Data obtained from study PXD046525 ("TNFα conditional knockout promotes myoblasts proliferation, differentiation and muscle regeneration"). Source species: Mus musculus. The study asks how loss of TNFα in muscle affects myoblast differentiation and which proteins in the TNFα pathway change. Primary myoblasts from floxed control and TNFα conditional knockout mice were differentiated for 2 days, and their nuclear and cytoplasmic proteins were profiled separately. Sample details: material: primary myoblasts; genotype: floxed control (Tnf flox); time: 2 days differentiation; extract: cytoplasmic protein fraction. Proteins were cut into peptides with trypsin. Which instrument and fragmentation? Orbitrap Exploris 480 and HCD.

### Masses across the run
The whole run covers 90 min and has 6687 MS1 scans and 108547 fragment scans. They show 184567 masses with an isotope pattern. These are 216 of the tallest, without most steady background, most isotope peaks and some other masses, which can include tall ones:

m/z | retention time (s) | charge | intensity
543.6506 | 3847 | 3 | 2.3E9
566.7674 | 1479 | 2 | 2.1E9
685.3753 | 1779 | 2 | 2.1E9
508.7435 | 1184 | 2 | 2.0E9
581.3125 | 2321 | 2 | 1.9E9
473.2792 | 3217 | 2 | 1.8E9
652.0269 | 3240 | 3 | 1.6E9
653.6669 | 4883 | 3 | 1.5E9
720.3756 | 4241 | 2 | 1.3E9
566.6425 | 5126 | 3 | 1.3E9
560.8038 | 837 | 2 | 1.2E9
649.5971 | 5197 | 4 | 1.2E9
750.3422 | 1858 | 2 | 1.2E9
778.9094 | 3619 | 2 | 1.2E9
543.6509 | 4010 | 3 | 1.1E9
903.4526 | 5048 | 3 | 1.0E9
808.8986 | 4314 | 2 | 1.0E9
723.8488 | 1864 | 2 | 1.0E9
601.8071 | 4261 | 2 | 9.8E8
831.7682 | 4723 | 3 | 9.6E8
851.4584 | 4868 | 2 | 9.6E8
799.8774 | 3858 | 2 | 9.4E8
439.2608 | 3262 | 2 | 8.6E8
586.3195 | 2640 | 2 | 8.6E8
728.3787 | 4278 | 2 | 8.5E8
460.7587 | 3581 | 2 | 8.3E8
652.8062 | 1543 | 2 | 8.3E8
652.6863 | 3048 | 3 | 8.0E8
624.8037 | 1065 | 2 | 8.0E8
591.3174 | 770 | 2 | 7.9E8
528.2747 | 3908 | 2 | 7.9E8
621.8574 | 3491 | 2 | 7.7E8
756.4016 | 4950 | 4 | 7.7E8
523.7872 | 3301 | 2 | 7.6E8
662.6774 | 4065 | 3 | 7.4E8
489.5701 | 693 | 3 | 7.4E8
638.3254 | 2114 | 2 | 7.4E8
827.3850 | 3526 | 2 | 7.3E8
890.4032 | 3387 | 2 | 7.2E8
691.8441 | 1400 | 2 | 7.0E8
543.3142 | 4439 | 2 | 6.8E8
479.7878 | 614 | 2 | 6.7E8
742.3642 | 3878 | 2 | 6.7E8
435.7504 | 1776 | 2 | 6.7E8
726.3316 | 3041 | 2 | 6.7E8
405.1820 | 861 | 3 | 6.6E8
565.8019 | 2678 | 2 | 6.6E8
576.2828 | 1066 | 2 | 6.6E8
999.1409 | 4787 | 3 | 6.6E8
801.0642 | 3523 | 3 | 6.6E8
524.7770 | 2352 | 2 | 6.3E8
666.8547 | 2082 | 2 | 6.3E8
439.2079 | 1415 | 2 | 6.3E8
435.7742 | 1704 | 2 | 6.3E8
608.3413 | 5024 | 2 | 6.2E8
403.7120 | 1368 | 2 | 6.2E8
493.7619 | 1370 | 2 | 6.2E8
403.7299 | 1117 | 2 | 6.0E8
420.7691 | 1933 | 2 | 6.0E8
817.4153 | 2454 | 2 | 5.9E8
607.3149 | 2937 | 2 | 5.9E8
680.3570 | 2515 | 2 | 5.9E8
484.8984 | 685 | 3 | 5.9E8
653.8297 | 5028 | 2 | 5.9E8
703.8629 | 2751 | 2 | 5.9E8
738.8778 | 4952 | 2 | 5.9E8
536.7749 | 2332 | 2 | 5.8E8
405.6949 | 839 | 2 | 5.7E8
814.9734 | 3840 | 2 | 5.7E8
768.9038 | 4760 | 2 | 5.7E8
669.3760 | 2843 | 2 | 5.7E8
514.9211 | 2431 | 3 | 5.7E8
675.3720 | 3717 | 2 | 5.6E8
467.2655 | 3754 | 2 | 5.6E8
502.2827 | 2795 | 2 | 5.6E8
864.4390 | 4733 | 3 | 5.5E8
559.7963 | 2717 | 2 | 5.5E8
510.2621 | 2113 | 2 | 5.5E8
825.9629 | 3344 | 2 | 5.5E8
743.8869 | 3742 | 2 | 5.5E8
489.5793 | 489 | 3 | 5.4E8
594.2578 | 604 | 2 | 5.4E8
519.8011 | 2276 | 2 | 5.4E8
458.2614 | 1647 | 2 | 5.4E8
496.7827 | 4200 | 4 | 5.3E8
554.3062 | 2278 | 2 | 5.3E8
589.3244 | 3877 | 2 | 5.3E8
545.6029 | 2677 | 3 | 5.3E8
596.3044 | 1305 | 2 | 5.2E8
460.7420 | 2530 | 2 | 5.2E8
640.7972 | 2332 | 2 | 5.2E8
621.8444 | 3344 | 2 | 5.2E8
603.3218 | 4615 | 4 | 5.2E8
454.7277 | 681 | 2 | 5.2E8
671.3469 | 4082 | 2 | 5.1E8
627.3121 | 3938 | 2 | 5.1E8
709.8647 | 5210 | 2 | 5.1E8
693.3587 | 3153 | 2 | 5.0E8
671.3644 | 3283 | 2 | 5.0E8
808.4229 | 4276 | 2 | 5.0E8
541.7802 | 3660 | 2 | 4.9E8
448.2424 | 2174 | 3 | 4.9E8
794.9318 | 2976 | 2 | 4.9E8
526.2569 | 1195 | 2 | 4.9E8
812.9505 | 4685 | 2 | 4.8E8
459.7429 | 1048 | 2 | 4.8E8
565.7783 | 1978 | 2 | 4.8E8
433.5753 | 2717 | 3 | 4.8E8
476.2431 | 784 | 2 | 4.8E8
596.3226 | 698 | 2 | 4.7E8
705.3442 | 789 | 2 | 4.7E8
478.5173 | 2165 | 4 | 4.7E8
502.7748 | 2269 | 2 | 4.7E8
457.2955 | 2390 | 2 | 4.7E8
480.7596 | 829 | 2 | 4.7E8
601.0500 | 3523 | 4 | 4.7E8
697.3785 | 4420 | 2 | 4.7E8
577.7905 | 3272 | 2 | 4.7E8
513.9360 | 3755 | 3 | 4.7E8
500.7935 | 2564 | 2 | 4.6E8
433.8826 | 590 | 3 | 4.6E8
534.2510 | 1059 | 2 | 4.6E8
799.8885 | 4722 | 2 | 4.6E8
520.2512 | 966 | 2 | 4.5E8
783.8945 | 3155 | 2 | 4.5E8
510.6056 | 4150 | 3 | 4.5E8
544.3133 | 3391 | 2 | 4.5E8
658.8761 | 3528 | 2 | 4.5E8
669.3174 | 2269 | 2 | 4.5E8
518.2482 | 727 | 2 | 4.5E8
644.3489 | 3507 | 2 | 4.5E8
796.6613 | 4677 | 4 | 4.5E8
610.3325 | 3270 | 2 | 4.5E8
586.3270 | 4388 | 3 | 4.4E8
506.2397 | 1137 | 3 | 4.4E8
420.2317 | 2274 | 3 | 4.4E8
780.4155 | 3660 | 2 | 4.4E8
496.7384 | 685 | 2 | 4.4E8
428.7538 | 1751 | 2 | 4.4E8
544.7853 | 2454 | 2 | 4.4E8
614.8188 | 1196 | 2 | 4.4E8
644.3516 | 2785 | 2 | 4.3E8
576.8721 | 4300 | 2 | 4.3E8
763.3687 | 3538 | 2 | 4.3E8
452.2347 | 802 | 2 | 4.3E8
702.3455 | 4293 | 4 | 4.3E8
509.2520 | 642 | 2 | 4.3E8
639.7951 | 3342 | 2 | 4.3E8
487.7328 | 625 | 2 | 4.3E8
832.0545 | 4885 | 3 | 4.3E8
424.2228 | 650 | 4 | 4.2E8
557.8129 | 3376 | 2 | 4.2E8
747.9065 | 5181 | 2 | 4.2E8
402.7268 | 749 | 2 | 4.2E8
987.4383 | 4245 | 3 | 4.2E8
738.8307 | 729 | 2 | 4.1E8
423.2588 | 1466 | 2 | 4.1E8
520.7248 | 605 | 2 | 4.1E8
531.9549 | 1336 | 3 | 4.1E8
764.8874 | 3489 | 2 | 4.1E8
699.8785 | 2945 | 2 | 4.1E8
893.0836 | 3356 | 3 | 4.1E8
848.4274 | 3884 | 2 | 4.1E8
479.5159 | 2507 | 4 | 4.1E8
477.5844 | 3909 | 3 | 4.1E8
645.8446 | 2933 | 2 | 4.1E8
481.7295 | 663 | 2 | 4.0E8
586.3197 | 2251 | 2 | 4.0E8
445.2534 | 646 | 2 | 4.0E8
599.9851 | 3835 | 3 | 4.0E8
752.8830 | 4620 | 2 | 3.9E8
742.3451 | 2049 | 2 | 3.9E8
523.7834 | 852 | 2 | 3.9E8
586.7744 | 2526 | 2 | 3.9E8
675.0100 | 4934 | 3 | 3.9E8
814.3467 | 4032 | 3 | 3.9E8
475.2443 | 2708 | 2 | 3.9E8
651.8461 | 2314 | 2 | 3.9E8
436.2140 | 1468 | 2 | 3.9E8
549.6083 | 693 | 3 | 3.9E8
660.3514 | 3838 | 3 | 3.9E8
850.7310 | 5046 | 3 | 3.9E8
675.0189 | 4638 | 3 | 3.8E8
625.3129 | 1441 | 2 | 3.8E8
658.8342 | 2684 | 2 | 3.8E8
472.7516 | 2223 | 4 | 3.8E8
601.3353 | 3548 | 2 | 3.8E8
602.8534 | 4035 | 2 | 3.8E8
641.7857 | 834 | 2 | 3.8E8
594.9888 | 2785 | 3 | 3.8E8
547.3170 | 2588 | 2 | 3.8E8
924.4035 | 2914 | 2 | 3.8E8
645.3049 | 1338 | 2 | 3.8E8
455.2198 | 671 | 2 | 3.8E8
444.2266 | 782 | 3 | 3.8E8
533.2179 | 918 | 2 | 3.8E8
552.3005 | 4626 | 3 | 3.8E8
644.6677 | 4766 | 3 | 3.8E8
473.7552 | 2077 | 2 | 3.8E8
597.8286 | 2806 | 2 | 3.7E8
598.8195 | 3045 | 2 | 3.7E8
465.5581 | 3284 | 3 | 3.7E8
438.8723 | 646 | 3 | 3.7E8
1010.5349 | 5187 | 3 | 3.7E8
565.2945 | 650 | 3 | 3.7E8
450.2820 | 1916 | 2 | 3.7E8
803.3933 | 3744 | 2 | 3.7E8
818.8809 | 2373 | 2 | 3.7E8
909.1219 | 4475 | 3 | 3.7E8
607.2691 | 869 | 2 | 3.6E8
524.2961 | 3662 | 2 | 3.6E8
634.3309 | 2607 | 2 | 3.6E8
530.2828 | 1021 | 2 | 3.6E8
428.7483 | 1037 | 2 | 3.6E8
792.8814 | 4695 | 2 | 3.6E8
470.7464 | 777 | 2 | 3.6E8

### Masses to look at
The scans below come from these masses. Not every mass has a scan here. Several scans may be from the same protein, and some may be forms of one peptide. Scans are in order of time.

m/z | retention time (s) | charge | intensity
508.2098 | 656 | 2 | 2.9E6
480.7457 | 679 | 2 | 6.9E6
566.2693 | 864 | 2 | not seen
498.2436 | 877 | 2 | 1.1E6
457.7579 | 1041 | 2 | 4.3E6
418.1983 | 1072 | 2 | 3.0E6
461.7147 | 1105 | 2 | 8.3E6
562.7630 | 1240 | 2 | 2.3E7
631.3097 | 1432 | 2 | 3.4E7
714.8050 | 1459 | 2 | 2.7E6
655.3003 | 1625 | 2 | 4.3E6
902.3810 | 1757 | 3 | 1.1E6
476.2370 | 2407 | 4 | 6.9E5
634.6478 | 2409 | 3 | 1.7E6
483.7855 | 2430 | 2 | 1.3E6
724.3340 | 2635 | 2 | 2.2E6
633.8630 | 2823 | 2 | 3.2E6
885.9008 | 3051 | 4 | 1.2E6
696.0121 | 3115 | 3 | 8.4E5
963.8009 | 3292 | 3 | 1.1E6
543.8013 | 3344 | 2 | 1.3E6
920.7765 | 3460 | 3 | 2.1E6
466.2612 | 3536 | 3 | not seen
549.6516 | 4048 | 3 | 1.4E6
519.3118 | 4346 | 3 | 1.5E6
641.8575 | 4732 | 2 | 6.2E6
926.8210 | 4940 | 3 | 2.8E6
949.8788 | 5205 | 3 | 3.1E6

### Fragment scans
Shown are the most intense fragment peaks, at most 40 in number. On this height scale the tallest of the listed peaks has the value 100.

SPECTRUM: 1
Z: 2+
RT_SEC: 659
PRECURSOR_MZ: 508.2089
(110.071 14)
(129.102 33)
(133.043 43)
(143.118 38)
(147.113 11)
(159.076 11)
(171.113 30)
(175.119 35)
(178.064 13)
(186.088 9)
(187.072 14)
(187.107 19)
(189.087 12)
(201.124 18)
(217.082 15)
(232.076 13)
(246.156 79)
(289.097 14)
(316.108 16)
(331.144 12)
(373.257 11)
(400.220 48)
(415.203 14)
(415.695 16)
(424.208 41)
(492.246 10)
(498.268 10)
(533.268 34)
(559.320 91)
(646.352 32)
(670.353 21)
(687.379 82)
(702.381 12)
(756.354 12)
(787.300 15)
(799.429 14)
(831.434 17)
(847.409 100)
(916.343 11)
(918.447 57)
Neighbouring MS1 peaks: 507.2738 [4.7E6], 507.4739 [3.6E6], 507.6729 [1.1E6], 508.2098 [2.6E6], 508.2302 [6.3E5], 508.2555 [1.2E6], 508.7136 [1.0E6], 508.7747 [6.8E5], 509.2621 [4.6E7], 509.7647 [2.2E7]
Peak annotations: 316.108 (y2); 787.300 (y6); 916.343 (y7); 201.124 (a2); 110.071 (imm H); 133.043 (imm C(cam))
Rank 1: VEDNEIHC(cam) (0.90)

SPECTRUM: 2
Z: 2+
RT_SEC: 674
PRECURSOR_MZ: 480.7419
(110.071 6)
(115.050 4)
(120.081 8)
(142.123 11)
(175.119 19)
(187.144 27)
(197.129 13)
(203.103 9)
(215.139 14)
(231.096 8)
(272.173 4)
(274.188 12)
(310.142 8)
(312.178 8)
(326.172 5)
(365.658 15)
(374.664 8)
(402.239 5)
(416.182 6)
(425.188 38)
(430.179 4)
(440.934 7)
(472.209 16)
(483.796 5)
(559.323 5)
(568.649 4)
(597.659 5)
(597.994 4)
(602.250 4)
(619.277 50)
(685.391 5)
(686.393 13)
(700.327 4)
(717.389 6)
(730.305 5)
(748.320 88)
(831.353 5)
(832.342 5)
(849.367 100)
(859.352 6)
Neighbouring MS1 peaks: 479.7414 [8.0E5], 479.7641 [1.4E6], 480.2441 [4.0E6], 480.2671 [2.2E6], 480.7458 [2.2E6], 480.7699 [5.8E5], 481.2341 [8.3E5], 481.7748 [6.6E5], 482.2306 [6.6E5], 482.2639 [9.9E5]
Peak annotations: 175.119 (y1); 272.173 (y2); 559.323 (y5); 717.389 (y7); 115.050 (b2)
Rank 1: GGEGTSLSPR (0.90)
Likely also present: ITEFC(cam)HR, charge 2, m/z 481.73; its peaks: 215.139 (b2); 312.178 (y2); 472.209 (y3); 619.277 (y4); 748.320 (y5); 849.367 (y6)

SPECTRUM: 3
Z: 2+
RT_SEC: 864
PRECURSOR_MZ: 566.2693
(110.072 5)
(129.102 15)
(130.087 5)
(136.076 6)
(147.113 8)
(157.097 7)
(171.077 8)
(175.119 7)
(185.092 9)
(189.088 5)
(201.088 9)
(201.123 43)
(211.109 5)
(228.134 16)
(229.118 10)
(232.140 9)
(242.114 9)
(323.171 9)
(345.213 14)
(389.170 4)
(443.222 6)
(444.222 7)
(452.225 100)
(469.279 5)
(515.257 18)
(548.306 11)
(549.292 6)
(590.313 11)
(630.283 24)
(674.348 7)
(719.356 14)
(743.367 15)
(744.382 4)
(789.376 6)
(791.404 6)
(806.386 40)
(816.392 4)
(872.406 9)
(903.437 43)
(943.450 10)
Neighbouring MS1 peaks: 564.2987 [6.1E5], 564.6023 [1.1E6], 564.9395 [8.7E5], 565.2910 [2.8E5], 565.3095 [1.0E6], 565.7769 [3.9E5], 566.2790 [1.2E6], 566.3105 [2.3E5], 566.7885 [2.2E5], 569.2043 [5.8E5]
Peak annotations: 175.119 (y1); 232.140 (y2); 444.222 (y4); 515.257 (y5); 630.283 (y6); 743.367 (y7); 872.406 (y8); 943.450 (y9); 189.088 (b2); 389.170 (b4); 171.077 (b2-18); 242.114 (b3-18)
Rank 1: STAEIDAPDGR (0.99)
Likely also present: DLPSESSAPTK, charge 2, m/z 566.28; its peaks: 147.113 (y1); 229.118 (b2); 345.213 (y3); 590.313 (y6); 719.356 (y7); 806.386 (y8); 903.437 (y9)

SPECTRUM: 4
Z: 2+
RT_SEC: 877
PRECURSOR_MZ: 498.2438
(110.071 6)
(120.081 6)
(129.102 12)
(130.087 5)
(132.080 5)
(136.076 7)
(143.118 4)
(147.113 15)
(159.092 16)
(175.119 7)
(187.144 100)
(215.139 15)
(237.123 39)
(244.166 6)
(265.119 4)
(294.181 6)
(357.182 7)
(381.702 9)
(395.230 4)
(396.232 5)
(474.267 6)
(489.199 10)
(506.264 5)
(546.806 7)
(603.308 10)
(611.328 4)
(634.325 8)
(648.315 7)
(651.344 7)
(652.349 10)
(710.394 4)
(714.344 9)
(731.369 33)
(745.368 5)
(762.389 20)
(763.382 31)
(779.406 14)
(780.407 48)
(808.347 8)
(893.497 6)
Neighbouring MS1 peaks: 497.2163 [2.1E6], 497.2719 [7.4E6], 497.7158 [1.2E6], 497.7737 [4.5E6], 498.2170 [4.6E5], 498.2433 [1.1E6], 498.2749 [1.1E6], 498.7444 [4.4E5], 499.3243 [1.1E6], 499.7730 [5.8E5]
Peak annotations: 175.119 (y1); 474.267 (y4); 603.308 (y5); 731.369 (y6); 265.119 (b2); 714.344 (y6-17); 357.182 (y6-18^2); 237.123 (a2); 136.076 (imm Y)
Rank 1: TYQEDALR (0.98)

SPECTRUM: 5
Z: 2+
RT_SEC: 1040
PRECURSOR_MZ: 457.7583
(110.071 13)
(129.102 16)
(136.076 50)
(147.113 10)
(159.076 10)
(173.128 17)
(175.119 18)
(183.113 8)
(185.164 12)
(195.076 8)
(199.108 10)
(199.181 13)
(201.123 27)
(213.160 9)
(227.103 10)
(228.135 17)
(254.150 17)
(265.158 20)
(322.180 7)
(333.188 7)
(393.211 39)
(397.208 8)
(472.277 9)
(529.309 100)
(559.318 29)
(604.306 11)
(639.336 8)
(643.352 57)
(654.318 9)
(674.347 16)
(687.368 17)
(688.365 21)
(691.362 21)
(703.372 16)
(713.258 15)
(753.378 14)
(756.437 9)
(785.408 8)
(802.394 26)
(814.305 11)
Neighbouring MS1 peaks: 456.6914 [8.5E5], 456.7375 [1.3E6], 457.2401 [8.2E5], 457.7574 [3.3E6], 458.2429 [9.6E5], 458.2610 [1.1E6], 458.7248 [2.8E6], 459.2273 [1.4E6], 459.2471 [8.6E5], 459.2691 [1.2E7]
Peak annotations: 175.119 (y1); 333.188 (y3); 529.309 (y5); 265.158 (y5^2); 643.352 (y6); 322.180 (y6^2); 756.437 (y7); 159.076 (b2); 254.150 (b3-18)
Rank 1: ASINPVTGR (0.99)

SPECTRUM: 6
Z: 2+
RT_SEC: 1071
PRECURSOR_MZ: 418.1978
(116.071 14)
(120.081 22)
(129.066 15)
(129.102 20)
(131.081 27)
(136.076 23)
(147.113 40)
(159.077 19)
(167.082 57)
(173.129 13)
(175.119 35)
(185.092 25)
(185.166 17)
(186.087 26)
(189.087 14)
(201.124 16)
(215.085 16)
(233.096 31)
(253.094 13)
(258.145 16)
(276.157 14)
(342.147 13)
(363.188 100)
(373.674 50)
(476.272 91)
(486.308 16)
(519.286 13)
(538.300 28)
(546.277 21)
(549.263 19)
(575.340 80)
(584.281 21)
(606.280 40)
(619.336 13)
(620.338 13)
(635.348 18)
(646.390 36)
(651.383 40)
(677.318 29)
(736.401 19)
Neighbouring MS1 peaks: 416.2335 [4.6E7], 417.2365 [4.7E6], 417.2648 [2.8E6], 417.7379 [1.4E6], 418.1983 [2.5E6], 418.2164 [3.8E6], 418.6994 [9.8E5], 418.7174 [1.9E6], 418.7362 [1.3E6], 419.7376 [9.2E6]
Peak annotations: 175.119 (y1); 549.263 (y4); 606.280 (y5); 129.066 (b2); 373.674 (y7-18^2)
Rank 1: AGTGGMWR (0.75)

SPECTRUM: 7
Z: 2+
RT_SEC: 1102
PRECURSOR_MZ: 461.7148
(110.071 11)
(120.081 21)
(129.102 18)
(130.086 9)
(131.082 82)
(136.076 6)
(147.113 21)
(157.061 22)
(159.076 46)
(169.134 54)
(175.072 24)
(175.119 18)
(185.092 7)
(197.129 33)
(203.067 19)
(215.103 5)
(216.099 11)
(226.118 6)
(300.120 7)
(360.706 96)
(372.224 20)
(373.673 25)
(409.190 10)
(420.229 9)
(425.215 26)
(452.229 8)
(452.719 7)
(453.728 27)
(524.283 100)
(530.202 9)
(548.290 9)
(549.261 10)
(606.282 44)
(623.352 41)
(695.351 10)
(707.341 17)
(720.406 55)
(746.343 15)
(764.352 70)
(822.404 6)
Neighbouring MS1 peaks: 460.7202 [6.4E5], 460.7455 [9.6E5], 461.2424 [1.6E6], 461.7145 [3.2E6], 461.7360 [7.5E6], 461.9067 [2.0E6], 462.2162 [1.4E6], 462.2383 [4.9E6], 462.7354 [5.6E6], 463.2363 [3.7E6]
Peak annotations: 175.119 (y1); 549.261 (y4); 606.282 (y5); 764.352 (y7); 159.076 (b2); 216.099 (b3); 746.343 (y7-18); 373.673 (y7-18^2); 409.190 (y8-18^2); 131.082 (a2)
Rank 1: SAGTGGMWR (0.99)

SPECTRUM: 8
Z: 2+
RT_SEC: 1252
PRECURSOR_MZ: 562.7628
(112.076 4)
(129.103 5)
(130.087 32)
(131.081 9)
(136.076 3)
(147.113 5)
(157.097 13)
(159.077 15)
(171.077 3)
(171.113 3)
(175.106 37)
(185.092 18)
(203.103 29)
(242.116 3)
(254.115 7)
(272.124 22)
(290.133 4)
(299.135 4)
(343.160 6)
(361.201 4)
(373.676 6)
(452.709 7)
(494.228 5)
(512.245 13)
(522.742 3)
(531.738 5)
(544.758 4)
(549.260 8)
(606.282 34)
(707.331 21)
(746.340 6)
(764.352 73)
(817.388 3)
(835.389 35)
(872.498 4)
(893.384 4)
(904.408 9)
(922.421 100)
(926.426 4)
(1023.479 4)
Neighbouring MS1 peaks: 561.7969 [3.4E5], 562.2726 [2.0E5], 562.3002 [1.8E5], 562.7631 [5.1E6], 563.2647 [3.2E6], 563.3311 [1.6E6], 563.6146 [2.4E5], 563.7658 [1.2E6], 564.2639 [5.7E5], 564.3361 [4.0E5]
Compared with scan 7, the neutral mass is about 202.10 Da heavier. Shared peaks include that scan's y4, y5 and y7.
Peak annotations: 361.201 (y2); 549.260 (y4); 606.282 (y5); 707.331 (y6); 764.352 (y7); 835.389 (y8); 922.421 (y9); 1023.479 (y10); 203.103 (b2); 290.133 (b3); 746.340 (y7-18); 373.676 (y7-18^2); 904.408 (y9-18); 452.709 (y9-18^2); 185.092 (b2-18); 272.124 (b3-18); 343.160 (b4-18); 175.106 (a2); 131.081 (SA-28 internal); 159.077 (SA internal)
Rank 1: TTSAGTGGMWR (0.99)

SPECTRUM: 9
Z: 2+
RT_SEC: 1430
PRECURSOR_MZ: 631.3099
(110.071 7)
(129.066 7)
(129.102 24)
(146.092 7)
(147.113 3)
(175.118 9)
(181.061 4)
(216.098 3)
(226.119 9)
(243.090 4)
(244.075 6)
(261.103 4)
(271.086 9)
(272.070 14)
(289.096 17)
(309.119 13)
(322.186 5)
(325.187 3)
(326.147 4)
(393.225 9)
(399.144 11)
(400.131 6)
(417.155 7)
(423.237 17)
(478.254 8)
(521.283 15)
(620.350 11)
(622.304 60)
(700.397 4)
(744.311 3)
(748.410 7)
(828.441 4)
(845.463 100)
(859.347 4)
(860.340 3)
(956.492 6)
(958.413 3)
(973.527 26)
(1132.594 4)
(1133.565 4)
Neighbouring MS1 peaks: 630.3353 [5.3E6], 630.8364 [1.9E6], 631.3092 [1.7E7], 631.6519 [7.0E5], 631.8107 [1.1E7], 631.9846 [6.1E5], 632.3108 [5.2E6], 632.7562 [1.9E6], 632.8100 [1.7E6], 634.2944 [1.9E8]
Peak annotations: 175.118 (y1); 322.186 (y2); 393.225 (y3); 521.283 (y4); 620.350 (y5); 748.410 (y6); 845.463 (y7); 423.237 (y7^2); 973.527 (y8); 1133.565 (y9); 289.096 (b2); 417.155 (b3); 828.441 (y7-17); 956.492 (y8-17); 271.086 (b2-18); 272.070 (b2-17); 399.144 (b3-18); 400.131 (b3-17); 261.103 (a2); 622.304 (prec-18^2); 226.119 (QP internal); 325.187 (PQV internal)
Rank 1: QC(cam)QPQVQAFR (0.99)

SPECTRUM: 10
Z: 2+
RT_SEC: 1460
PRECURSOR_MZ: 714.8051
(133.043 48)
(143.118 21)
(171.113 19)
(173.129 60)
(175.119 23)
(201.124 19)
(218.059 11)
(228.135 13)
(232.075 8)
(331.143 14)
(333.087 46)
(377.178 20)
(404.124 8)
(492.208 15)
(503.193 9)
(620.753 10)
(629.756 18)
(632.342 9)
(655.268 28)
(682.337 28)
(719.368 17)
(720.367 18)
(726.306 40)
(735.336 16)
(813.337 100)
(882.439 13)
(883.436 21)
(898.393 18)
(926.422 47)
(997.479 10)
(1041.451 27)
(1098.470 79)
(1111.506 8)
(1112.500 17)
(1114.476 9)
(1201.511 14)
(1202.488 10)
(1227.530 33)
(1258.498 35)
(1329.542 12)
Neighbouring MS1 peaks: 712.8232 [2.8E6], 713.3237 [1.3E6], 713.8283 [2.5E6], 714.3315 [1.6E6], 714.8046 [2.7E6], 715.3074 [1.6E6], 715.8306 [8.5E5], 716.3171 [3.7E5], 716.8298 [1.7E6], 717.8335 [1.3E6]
Peak annotations: 175.119 (y1); 377.178 (y3); 492.208 (y4); 655.268 (y5); 726.306 (y6); 813.337 (y7); 926.422 (y8); 1041.451 (y9); 1098.470 (y10); 1258.498 (y11); 629.756 (y11^2); 1329.542 (y12); 171.113 (b2); 331.143 (b3); 503.193 (b5); 620.753 (y11-18^2); 143.118 (a2); 173.129 (LS-28 internal); 201.124 (LS internal); 218.059 (C(cam)G internal); 232.075 (AC(cam) internal); 333.087 (C(cam)GD internal); 404.124 (AC(cam)GD internal); 133.043 (imm C(cam))
Rank 1: VAC(cam)GDLSAYDSDR (0.99)

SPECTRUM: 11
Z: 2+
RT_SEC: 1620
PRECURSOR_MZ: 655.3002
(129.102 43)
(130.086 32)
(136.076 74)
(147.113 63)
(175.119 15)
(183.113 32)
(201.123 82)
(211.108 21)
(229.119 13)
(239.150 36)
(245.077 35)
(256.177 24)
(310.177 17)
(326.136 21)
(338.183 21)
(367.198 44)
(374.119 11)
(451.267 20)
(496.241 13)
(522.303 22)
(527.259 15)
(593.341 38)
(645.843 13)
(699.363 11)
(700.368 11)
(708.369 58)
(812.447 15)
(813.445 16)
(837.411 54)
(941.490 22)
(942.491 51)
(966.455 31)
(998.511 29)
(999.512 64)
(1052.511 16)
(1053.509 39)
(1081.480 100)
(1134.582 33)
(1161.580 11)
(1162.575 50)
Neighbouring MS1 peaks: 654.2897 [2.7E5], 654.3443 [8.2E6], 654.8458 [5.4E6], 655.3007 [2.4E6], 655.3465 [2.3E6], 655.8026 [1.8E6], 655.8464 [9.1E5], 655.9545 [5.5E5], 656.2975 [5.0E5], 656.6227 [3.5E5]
Peak annotations: 175.119 (y1); 338.183 (y2); 451.267 (y3); 522.303 (y4); 593.341 (y5); 708.369 (y6); 837.411 (y7); 966.455 (y8); 1081.480 (y9); 229.119 (b2); 211.108 (b2-18); 326.136 (b3-18); 201.123 (a2); 245.077 (DE internal); 374.119 (DEE internal); 136.076 (imm Y)
Rank 1: EVDEEDAALYR (0.99)

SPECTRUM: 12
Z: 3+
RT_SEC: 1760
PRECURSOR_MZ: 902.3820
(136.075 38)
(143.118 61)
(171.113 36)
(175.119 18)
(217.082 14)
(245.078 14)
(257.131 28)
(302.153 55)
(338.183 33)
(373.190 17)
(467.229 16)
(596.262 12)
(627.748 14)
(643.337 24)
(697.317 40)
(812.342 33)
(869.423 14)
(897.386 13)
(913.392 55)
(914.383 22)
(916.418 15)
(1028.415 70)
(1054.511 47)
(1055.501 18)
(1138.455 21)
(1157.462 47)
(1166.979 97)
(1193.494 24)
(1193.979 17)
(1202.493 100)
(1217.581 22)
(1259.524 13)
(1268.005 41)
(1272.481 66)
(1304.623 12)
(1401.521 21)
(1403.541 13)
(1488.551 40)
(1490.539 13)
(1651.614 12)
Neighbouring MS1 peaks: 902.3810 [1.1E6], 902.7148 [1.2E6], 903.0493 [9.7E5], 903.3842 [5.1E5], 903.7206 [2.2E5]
Peak annotations: 175.119 (y1); 338.183 (y2); 467.229 (y3); 596.262 (y4); 697.317 (y5); 812.342 (y6); 913.392 (y7); 1028.415 (y8); 1157.462 (y9); 1272.481 (y10); 1401.521 (y11); 1488.551 (y12); 1651.614 (y13); 1138.455 (y19^2); 1166.979 (y20^2); 1202.493 (y21^2); 1268.005 (y22^2); 171.113 (b2); 302.153 (b3); 373.190 (b4); 643.337 (b7); 869.423 (b9); 1054.511 (b11); 1217.581 (b12); 1304.623 (b13); 627.748 (y10-18^2); 1193.494 (y21-18^2); 1193.979 (y21-17^2); 143.118 (a2); 217.082 (SE internal); 245.078 (ED internal); 136.075 (imm Y)
Rank 1: GLMAGGRPEGQYSEDEDTDTEEYR (0.99)

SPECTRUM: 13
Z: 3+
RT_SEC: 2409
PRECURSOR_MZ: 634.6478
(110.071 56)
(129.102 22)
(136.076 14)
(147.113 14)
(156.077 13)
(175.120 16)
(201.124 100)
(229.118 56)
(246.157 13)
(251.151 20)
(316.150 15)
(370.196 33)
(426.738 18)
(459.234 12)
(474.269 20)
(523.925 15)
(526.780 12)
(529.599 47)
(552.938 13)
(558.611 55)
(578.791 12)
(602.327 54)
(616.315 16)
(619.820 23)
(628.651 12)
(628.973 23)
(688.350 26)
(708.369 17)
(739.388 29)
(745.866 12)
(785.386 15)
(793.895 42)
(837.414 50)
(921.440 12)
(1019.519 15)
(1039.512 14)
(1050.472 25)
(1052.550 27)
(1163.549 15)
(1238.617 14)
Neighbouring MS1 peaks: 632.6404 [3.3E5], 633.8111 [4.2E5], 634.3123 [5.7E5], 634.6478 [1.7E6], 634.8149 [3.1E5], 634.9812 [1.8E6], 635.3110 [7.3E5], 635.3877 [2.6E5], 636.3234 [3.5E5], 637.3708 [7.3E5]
Peak annotations: 175.120 (y1); 246.157 (y2); 474.269 (y4); 602.327 (y5); 739.388 (y6); 370.196 (y6^2); 426.738 (y7^2); 1052.550 (y9); 526.780 (y9^2); 1238.617 (y10); 619.820 (y10^2); 688.350 (y11^2); 793.895 (y13^2); 529.599 (y13^3); 837.414 (y14^2); 558.611 (y14^3); 229.118 (b2); 316.150 (b3); 1050.472 (b9); 1163.549 (b10); 785.386 (y13-17^2); 201.124 (a2); 628.651 (prec-18^3); 628.973 (prec-17^3); 251.151 (IH internal); 110.071 (imm H)
Rank 1: DLSPNHWAEIHQEVAR (0.99)

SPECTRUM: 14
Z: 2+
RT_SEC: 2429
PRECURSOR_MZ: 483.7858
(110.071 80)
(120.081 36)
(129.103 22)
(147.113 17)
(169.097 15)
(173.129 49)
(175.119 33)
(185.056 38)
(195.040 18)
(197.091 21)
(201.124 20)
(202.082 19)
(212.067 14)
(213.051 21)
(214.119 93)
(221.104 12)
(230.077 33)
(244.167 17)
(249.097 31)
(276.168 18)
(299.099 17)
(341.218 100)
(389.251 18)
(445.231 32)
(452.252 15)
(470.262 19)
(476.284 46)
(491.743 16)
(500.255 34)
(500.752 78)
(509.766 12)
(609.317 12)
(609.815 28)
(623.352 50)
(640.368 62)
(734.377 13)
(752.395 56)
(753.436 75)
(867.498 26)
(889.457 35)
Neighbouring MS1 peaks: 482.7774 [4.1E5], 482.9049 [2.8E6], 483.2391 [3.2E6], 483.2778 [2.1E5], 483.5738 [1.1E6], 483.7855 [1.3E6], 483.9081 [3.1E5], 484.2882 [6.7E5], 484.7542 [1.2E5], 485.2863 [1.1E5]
Peak annotations: 147.113 (y1); 244.167 (y2); 341.218 (y3); 470.262 (y4); 640.368 (y6); 867.498 (y8); 214.119 (b2); 129.103 (y1-18); 452.252 (y4-18); 197.091 (b2-17)
Rank 1: VNLGIEPPK (0.99)

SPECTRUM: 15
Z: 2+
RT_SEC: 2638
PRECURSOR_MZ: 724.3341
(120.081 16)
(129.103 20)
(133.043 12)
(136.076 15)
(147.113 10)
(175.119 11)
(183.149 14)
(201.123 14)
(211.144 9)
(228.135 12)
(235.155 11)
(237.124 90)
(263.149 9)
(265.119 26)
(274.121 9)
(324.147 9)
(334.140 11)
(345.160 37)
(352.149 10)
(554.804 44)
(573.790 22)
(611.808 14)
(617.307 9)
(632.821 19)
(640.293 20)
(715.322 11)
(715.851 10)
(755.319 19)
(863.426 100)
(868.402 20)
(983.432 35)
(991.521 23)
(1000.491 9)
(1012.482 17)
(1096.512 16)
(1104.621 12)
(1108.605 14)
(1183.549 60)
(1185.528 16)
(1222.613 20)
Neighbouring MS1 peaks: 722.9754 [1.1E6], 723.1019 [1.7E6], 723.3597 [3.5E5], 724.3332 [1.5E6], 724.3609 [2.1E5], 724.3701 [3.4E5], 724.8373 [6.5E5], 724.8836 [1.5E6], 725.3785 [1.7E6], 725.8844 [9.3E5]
Peak annotations: 147.113 (y1); 640.293 (y6); 755.319 (y7); 868.402 (y8); 983.432 (y9); 1096.512 (y10); 1183.549 (y11); 265.119 (b2); 352.149 (b3); 129.103 (y1-18); 334.140 (b3-18); 237.124 (a2); 715.322 (prec-18^2); 201.123 (SL internal); 136.076 (imm Y)
Rank 1: TYSLDLDGGSEYK (0.99)

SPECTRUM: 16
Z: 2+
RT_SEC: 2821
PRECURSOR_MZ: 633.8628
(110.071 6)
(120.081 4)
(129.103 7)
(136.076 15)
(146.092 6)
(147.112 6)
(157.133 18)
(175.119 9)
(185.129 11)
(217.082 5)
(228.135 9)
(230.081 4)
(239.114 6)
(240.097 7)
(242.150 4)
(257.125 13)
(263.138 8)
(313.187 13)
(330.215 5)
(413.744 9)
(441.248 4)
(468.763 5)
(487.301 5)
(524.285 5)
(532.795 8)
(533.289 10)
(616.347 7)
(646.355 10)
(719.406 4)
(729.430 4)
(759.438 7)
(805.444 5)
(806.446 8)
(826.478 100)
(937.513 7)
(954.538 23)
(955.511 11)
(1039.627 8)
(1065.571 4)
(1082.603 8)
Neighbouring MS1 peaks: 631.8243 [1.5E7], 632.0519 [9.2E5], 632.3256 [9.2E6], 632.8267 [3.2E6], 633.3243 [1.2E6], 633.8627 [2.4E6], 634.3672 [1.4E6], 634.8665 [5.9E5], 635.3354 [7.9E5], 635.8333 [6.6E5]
Peak annotations: 175.119 (y1); 487.301 (y4); 616.347 (y5); 729.430 (y6); 826.478 (y7); 413.744 (y7^2); 954.538 (y8); 1082.603 (y9); 185.129 (b2); 313.187 (b3); 441.248 (b4); 937.513 (y8-17); 468.763 (y8-18^2); 1065.571 (y9-17); 532.795 (y9-18^2); 533.289 (y9-17^2); 157.133 (a2); 242.150 (LQ internal); 257.125 (QQ internal)
Rank 1: ALQQPLEQLAR (0.99)

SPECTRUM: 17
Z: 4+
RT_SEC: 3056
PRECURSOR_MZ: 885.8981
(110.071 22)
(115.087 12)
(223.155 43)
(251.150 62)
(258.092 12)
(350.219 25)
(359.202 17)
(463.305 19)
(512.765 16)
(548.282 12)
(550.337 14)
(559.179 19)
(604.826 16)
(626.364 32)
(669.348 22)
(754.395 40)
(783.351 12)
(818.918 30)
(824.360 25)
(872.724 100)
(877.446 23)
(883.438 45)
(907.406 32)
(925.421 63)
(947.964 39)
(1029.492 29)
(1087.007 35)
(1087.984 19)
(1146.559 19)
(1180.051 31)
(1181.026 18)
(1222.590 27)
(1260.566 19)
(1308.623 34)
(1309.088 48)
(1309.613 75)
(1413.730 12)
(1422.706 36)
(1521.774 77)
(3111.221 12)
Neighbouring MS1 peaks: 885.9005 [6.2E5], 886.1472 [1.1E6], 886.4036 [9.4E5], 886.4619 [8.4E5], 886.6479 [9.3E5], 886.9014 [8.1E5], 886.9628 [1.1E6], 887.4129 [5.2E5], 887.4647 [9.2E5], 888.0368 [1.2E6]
Peak annotations: 512.765 (y9^2); 548.282 (y10^2); 604.826 (y11^2); 669.348 (y12^2); 754.395 (y14^2); 818.918 (y15^2); 883.438 (y16^2); 947.964 (y17^2); 1029.492 (y18^2); 1087.007 (y19^2); 1180.051 (y21^2); 872.724 (y23^3); 824.360 (b8); 925.421 (b9); 907.406 (b9-18); 115.087 (a2); 258.092 (PC(cam) internal); 559.179 (PC(cam)GED internal); 110.071 (imm H)
Rank 1: AAPSHC(cam)SLTPC(cam)GEDYEEEGLELAPETDGRPPR (0.90)
Likely also present: HIVLSGGSTMYPGLPSR, charge 2, m/z 886.46; its peaks: 251.150 (b2); 350.219 (b3); 359.202 (y3); 463.305 (b4); 550.337 (b5); 626.364 (y6); 1146.559 (b11); 1222.590 (y12); 1413.730 (b14); 1422.706 (y14); 1521.774 (y15)

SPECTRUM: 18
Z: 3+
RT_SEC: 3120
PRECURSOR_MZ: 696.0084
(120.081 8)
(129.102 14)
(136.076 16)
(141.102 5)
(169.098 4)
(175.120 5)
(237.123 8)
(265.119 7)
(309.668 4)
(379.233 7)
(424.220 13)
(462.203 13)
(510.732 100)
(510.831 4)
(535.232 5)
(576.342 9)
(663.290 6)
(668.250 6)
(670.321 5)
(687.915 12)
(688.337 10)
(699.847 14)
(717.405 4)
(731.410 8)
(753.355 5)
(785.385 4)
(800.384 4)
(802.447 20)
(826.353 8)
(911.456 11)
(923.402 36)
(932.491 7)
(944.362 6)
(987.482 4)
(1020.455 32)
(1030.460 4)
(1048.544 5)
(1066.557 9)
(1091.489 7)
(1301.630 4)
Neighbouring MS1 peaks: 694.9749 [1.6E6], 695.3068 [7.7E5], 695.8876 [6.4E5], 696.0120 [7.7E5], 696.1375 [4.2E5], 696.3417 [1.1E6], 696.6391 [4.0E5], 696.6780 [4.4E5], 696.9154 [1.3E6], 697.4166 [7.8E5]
Peak annotations: 175.120 (y1); 535.232 (y4); 663.290 (y5); 826.353 (y6); 923.402 (y7); 462.203 (y7^2); 1020.455 (y8); 510.732 (y8^2); 1091.489 (y9); 1301.630 (y11); 699.847 (y12^2); 911.456 (y16^2); 265.119 (b2); 688.337 (b6); 785.385 (b7); 1066.557 (b10); 670.321 (b6-18); 1048.544 (b10-18); 237.123 (a2); 141.102 (AP-28 internal); 169.098 (AP internal); 379.233 (PPIA internal); 424.220 (PPTQ internal); 136.076 (imm Y)
Rank 1: YTPPTQPPIAPPYQEAC(cam)R (0.99)

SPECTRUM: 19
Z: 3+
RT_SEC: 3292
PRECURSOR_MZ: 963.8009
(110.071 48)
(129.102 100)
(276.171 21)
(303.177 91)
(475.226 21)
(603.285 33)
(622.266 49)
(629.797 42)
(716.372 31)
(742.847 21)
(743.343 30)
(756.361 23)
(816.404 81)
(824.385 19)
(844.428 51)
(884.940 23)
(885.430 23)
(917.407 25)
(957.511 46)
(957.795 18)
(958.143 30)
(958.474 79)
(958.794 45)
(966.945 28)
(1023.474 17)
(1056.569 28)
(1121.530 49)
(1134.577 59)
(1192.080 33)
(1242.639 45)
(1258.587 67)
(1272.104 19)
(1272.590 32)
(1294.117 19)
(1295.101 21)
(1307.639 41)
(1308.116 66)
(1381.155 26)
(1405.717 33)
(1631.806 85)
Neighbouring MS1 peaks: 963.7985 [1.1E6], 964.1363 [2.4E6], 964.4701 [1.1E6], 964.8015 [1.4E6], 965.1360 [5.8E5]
Peak annotations: 303.177 (y2); 475.226 (y4); 603.285 (y5); 716.372 (y6); 844.428 (y7); 957.511 (y8); 1056.569 (y9); 1242.639 (y11); 1405.717 (y12); 1631.806 (y14); 816.404 (y14^2); 884.940 (y15^2); 1134.577 (y20^2); 1192.080 (y21^2); 1272.104 (y22^2); 1381.155 (y24^2); 276.171 (b2); 622.266 (b5); 1121.530 (b10); 1258.587 (b11); 629.797 (b11^2); 742.847 (b13^2); 824.385 (b14^2); 917.407 (b16^2); 966.945 (b17^2); 1023.474 (b18^2); 1294.117 (b23^2); 957.795 (prec-18^3); 110.071 (imm H); 743.343 (b13^2 M+1)
Rank 1: KFAC(cam)N(deam)GTVIEHPEYGEVIQLQGDQR (0.99)

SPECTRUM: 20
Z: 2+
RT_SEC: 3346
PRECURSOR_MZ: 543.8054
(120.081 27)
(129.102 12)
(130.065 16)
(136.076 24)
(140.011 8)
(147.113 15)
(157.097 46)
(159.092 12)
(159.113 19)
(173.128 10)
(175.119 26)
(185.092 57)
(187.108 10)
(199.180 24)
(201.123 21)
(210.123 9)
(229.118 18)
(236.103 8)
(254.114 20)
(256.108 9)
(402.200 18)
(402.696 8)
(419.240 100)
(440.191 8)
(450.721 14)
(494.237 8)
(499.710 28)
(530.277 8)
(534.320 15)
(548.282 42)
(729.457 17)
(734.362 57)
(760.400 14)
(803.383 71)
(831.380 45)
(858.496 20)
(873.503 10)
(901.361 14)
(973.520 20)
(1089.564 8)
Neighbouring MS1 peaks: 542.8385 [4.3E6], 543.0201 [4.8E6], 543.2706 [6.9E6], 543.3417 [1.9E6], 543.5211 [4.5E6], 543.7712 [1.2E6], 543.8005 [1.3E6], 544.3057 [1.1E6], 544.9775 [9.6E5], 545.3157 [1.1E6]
Peak annotations: 147.113 (y1); 729.457 (y7); 858.496 (y8); 973.520 (y9); 229.118 (b2); 129.102 (y1-18); 201.123 (a2)
Rank 1: LDEGDIALLK (0.85)

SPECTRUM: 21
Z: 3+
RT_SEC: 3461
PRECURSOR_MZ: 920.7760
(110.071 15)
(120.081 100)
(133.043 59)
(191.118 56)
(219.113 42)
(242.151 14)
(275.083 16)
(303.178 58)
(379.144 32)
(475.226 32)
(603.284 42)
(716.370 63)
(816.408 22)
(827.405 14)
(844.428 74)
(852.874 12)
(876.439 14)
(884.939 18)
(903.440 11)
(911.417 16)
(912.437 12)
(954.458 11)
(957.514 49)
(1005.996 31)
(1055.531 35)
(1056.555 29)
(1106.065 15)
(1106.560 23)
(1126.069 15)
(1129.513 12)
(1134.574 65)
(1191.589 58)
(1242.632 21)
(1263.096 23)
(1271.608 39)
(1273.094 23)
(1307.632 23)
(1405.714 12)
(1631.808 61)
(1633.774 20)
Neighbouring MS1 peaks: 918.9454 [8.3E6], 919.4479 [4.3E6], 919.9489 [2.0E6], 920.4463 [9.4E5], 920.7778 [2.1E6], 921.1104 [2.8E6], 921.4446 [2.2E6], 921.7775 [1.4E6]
Relative to scan 19, the neutral mass is about 129.07 Da lighter. Recurring here: scan 19's y7, y8, y11, y12, y14, y14^2, y15^2 and y20^2. Shifted by that mass, divided by the ion's charge: that scan's b11 to 1129.513 (b10 here), b16^2 to 852.874 (b15^2 here).
Peak annotations: 303.178 (y2); 475.226 (y4); 603.284 (y5); 716.370 (y6); 844.428 (y7); 957.514 (y8); 1242.632 (y11); 1405.714 (y12); 1631.808 (y14); 816.408 (y14^2); 884.939 (y15^2); 1005.996 (y17^2); 1055.531 (y18^2); 1106.065 (y19^2); 1134.574 (y20^2); 1191.589 (y21^2); 1271.608 (y22^2); 219.113 (b2); 379.144 (b3); 1129.513 (b10); 852.874 (b15^2); 827.405 (y7-17); 1126.069 (y20-17^2); 1263.096 (y22-17^2); 191.118 (a2); 242.151 (IQ internal); 275.083 (C(cam)N internal); 110.071 (imm H); 120.081 (imm F); 133.043 (imm C(cam)); 1106.560 (y19^2 M+1)
Rank 1: FAC(cam)NGTVIEHPEYGEVIQLQGDQR (0.99)

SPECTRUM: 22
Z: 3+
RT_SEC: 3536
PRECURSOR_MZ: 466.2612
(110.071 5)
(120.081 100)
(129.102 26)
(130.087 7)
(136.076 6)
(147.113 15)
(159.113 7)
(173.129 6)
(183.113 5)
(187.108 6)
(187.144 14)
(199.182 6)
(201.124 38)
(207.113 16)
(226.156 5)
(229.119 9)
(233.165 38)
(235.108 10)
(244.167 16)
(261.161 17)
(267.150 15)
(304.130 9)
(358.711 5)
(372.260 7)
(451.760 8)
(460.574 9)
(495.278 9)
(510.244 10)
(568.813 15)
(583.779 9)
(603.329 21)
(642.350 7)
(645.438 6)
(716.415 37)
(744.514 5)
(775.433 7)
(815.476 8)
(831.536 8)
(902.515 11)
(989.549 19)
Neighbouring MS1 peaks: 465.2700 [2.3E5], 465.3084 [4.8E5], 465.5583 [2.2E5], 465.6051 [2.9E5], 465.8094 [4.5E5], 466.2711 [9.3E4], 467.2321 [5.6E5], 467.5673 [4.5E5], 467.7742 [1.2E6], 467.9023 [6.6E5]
Peak annotations: 147.113 (y1); 244.167 (y2); 372.260 (y3); 603.329 (y5); 716.415 (y6); 358.711 (y6^2); 815.476 (y7); 902.515 (y8); 451.760 (y8^2); 989.549 (y9); 495.278 (y9^2); 568.813 (y10^2); 642.350 (y11^2); 261.161 (b2); 129.102 (y1-18); 130.087 (y1-17); 226.156 (y2-18); 233.165 (a2); 159.113 (SV-28 internal); 187.108 (SV internal); 207.113 (FS-28 internal); 235.108 (FS internal); 120.081 (imm F)
Rank 1: IFFSSVLC(cam)AKPK (0.99)

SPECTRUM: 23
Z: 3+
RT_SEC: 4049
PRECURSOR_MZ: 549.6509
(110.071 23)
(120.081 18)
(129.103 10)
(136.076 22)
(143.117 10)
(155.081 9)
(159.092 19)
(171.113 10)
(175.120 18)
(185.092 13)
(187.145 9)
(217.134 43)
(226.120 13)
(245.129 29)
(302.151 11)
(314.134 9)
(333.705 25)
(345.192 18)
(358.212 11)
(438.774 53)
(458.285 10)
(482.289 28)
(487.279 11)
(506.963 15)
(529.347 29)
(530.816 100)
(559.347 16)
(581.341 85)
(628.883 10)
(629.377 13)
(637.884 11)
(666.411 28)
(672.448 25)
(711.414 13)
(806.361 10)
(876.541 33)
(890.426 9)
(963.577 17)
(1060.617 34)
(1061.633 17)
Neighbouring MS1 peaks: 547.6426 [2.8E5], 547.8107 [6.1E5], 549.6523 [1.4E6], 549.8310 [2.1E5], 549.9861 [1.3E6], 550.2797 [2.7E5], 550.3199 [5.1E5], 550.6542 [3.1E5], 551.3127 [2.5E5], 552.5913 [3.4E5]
Peak annotations: 175.120 (y1); 529.347 (y5); 666.411 (y6); 333.705 (y6^2); 876.541 (y8); 438.774 (y8^2); 963.577 (y9); 482.289 (y9^2); 1060.617 (y10); 530.816 (y10^2); 581.341 (y11^2); 637.884 (y12^2); 711.414 (y13^2); 506.963 (y14^3); 226.120 (b3); 628.883 (y12-18^2); 629.377 (y12-17^2); 143.117 (AV-28 internal); 155.081 (GP internal); 171.113 (AV internal); 185.092 (PS internal); 217.134 (PF-28 internal); 245.129 (PF internal); 302.151 (GPF internal); 358.212 (PFL internal); 110.071 (imm H); 120.081 (imm F)
Rank 1: AGPFLTPSPLHAVALR (0.99)

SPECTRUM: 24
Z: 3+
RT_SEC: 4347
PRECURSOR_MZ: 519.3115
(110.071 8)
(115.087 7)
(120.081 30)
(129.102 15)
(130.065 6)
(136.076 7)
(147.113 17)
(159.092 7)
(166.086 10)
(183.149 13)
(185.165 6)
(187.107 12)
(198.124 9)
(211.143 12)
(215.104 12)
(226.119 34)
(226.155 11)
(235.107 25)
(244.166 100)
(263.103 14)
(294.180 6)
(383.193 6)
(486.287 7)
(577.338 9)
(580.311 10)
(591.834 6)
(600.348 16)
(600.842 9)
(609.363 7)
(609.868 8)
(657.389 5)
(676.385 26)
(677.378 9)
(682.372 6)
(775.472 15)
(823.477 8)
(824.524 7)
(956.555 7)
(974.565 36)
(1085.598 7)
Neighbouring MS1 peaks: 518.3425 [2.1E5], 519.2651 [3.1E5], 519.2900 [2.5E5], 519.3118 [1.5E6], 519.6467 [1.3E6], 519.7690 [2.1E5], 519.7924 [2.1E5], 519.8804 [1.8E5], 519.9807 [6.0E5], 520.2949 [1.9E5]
Peak annotations: 147.113 (y1); 244.166 (y2); 823.477 (y7); 609.363 (y11^2); 211.143 (b2); 486.287 (b9^2); 129.102 (y1-18); 226.155 (y2-18); 600.842 (y11-17^2); 183.149 (a2); 110.071 (imm H); 609.868 (y11^2 M+1)
Rank 1: LPQPLAIHTLLDPK (0.90)

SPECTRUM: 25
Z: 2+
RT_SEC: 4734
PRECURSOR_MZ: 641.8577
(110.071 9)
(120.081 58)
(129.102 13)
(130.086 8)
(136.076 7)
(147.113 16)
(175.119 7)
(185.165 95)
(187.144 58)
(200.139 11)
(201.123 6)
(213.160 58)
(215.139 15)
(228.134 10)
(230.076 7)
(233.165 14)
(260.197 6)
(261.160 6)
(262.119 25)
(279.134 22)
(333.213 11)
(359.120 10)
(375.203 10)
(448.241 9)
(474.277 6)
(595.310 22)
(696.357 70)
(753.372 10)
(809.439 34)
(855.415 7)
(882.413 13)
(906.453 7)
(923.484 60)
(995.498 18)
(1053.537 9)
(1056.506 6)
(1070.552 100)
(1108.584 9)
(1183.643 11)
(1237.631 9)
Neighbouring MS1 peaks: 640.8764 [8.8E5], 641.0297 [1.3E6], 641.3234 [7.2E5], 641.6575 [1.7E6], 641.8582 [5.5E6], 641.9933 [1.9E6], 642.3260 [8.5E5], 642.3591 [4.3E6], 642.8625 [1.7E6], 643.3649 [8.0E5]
Peak annotations: 147.113 (y1); 333.213 (y3); 448.241 (y4); 595.310 (y5); 696.357 (y6); 809.439 (y7); 923.484 (y8); 1070.552 (y9); 1183.643 (y10); 213.160 (b2); 129.102 (y1-18); 130.086 (y1-17); 906.453 (y8-17); 185.165 (a2); 187.144 (IT-28 internal); 200.139 (NI-28 internal); 215.139 (IT internal); 228.134 (NI internal); 233.165 (LF-28 internal); 261.160 (LF internal); 262.119 (FN internal); 375.203 (LFN internal); 120.081 (imm F)
Rank 1: VLFNITFDSVK (0.99)

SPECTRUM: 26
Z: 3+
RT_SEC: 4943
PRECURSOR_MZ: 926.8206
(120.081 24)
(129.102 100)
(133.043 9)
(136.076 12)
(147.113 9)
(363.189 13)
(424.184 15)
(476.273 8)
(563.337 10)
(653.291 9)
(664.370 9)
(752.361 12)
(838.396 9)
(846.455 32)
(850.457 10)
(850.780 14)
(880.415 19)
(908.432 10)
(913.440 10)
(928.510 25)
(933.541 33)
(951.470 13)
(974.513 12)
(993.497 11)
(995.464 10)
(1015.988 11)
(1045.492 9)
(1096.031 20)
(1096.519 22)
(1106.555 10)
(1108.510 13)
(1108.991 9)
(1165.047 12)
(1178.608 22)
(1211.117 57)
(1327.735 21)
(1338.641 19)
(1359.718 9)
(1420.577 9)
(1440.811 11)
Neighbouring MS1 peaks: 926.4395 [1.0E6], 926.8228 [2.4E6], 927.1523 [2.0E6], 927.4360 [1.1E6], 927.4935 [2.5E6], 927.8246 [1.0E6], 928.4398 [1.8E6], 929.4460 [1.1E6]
Peak annotations: 147.113 (y1); 363.189 (y3); 476.273 (y4); 846.455 (y8); 974.513 (y9); 1178.608 (y11); 1338.641 (y12); 1045.492 (y19^2); 933.541 (b8); 1327.735 (b12); 664.370 (b12^2); 1440.811 (b13); 129.102 (y1-18); 120.081 (imm F); 133.043 (imm C(cam))
Rank 1: LVILIHEDPPAELC(cam)GFQGAELLSEK (0.90)

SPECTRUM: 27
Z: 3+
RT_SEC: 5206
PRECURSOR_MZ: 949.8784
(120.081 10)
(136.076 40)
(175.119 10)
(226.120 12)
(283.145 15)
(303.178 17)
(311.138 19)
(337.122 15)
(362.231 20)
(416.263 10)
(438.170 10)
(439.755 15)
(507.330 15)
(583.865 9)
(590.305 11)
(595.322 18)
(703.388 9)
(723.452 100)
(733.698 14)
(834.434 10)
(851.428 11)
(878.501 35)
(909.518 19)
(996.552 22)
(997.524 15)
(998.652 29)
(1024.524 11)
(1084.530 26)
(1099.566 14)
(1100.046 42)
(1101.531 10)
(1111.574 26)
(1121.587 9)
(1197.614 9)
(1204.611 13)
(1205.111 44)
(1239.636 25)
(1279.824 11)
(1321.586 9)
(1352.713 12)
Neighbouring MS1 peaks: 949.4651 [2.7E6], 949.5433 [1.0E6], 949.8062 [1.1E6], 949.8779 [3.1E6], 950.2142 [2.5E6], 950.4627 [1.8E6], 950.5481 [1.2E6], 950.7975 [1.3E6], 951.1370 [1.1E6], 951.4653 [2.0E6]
Peak annotations: 175.119 (y1); 303.178 (y2); 416.263 (y3); 723.452 (y6); 362.231 (y6^2); 909.518 (y8); 996.552 (y9); 1111.574 (y10); 1239.636 (y11); 1352.713 (y12); 507.330 (b5); 998.652 (b10); 583.865 (b12^2); 1279.824 (b13)
Rank 1: KAPPLPPALLPALSQLQDSGEPPLIQR at M+1 (0.99)

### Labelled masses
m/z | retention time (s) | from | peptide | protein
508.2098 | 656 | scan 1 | VEDNEIHC(cam) | Ftsj1
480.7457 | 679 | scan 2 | GGEGTSLSPR | Arhgef40
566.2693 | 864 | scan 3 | STAEIDAPDGR | Dact3
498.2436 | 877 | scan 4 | TYQEDALR | Arhgef40
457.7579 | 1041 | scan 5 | ASINPVTGR | Ric8a
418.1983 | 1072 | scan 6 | AGTGGMWR (uncertain) | Sec61b, if the peptide is right
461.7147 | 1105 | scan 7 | SAGTGGMWR | Sec61b
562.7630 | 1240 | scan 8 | TTSAGTGGMWR | Sec61b
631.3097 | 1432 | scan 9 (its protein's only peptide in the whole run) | QC(cam)QPQVQAFR | COA4 (rests on one peptide)
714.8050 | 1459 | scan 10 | VAC(cam)GDLSAYDSDR | Ftsj1
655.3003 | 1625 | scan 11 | EVDEEDAALYR | Ric8a
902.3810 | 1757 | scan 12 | GLMAGGRPEGQYSEDEDTDTEEYR | Ric8a
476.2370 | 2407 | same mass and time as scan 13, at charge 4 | DLSPNHWAEIHQEVAR | Arhgef40
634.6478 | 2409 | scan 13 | DLSPNHWAEIHQEVAR | Arhgef40
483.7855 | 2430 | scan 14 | VNLGIEPPK | Psmc2
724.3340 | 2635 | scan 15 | TYSLDLDGGSEYK | Ftsj1
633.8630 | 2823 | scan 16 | ALQQPLEQLAR | Arhgef40
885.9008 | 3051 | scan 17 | AAPSHC(cam)SLTPC(cam)GEDYEEEGLELAPETDGRPPR | Arhgef40
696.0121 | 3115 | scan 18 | YTPPTQPPIAPPYQEAC(cam)R | Ftsj1
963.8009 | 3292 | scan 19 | KFAC(cam)N(deam)GTVIEHPEYGEVIQLQGDQR | Eif1 (or a close relative)
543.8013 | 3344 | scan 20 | LDEGDIALLK | Psmc2
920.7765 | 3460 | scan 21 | FAC(cam)NGTVIEHPEYGEVIQLQGDQR | Eif1 (or a close relative)
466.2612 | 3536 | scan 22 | IFFSSVLC(cam)AKPK | Ftsj1
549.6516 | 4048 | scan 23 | AGPFLTPSPLHAVALR | Dact3
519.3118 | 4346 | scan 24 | LPQPLAIHTLLDPK | Ftsj1
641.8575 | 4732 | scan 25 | VLFNITFDSVK | Ric8a
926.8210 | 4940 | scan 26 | LVILIHEDPPAELC(cam)GFQGAELLSEK | Arhgef40
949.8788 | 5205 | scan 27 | KAPPLPPALLPALSQLQDSGEPPLIQR at M+1 | Arhgef40

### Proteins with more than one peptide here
- Scans 1, 10, 15, 18, 22 and 24: 6 peptides of tRNA (cytidine(32)/guanosine(34)-2'-O)-methyltransferase (Ftsj1, Q8CBC7). These scans cover residues 172-183, 236-279 and 303-324 of its 324 residues.
- Scans 2, 4, 13, 16, 17, 26 and 27: 7 peptides of Rho guanine nucleotide exchange factor 40 (Arhgef40, Q3UPH7). These scans cover residues 39-46, 390-399, 594-645, 665-680, 1000-1031 and 1201-1211 of its 1517 residues.
- Scans 3 and 23: 2 peptides of Dapper homolog 3 (Dact3, Q0PHV7). These scans cover residues 210-225 and 456-466 of its 610 residues.
- Scans 5, 11, 12 and 25: 4 peptides of Chaperone Ric-8A (Ric8a, Q3TIR3). These scans cover residues 226-236, 238-248, 423-446 and 450-458 of its 530 residues.
- Scans 7 and 8: 2 peptides of Protein transport protein Sec61 subunit beta (Sec61b, Q9CQS8). These scans cover residues 47-57 of its 96 residues. Scan 6 may belong here too.
- Scans 14 and 20: 2 peptides of 26S proteasome regulatory subunit 7 (Psmc2, P46471). These scans cover residues 25-34 and 202-210 of its 433 residues.
- Scans 19 and 21: 2 peptides of Eukaryotic translation initiation factor 1 (Eif1, P48024). These scans cover residues 66-90 of its 113 residues. Each could also come from a close relative.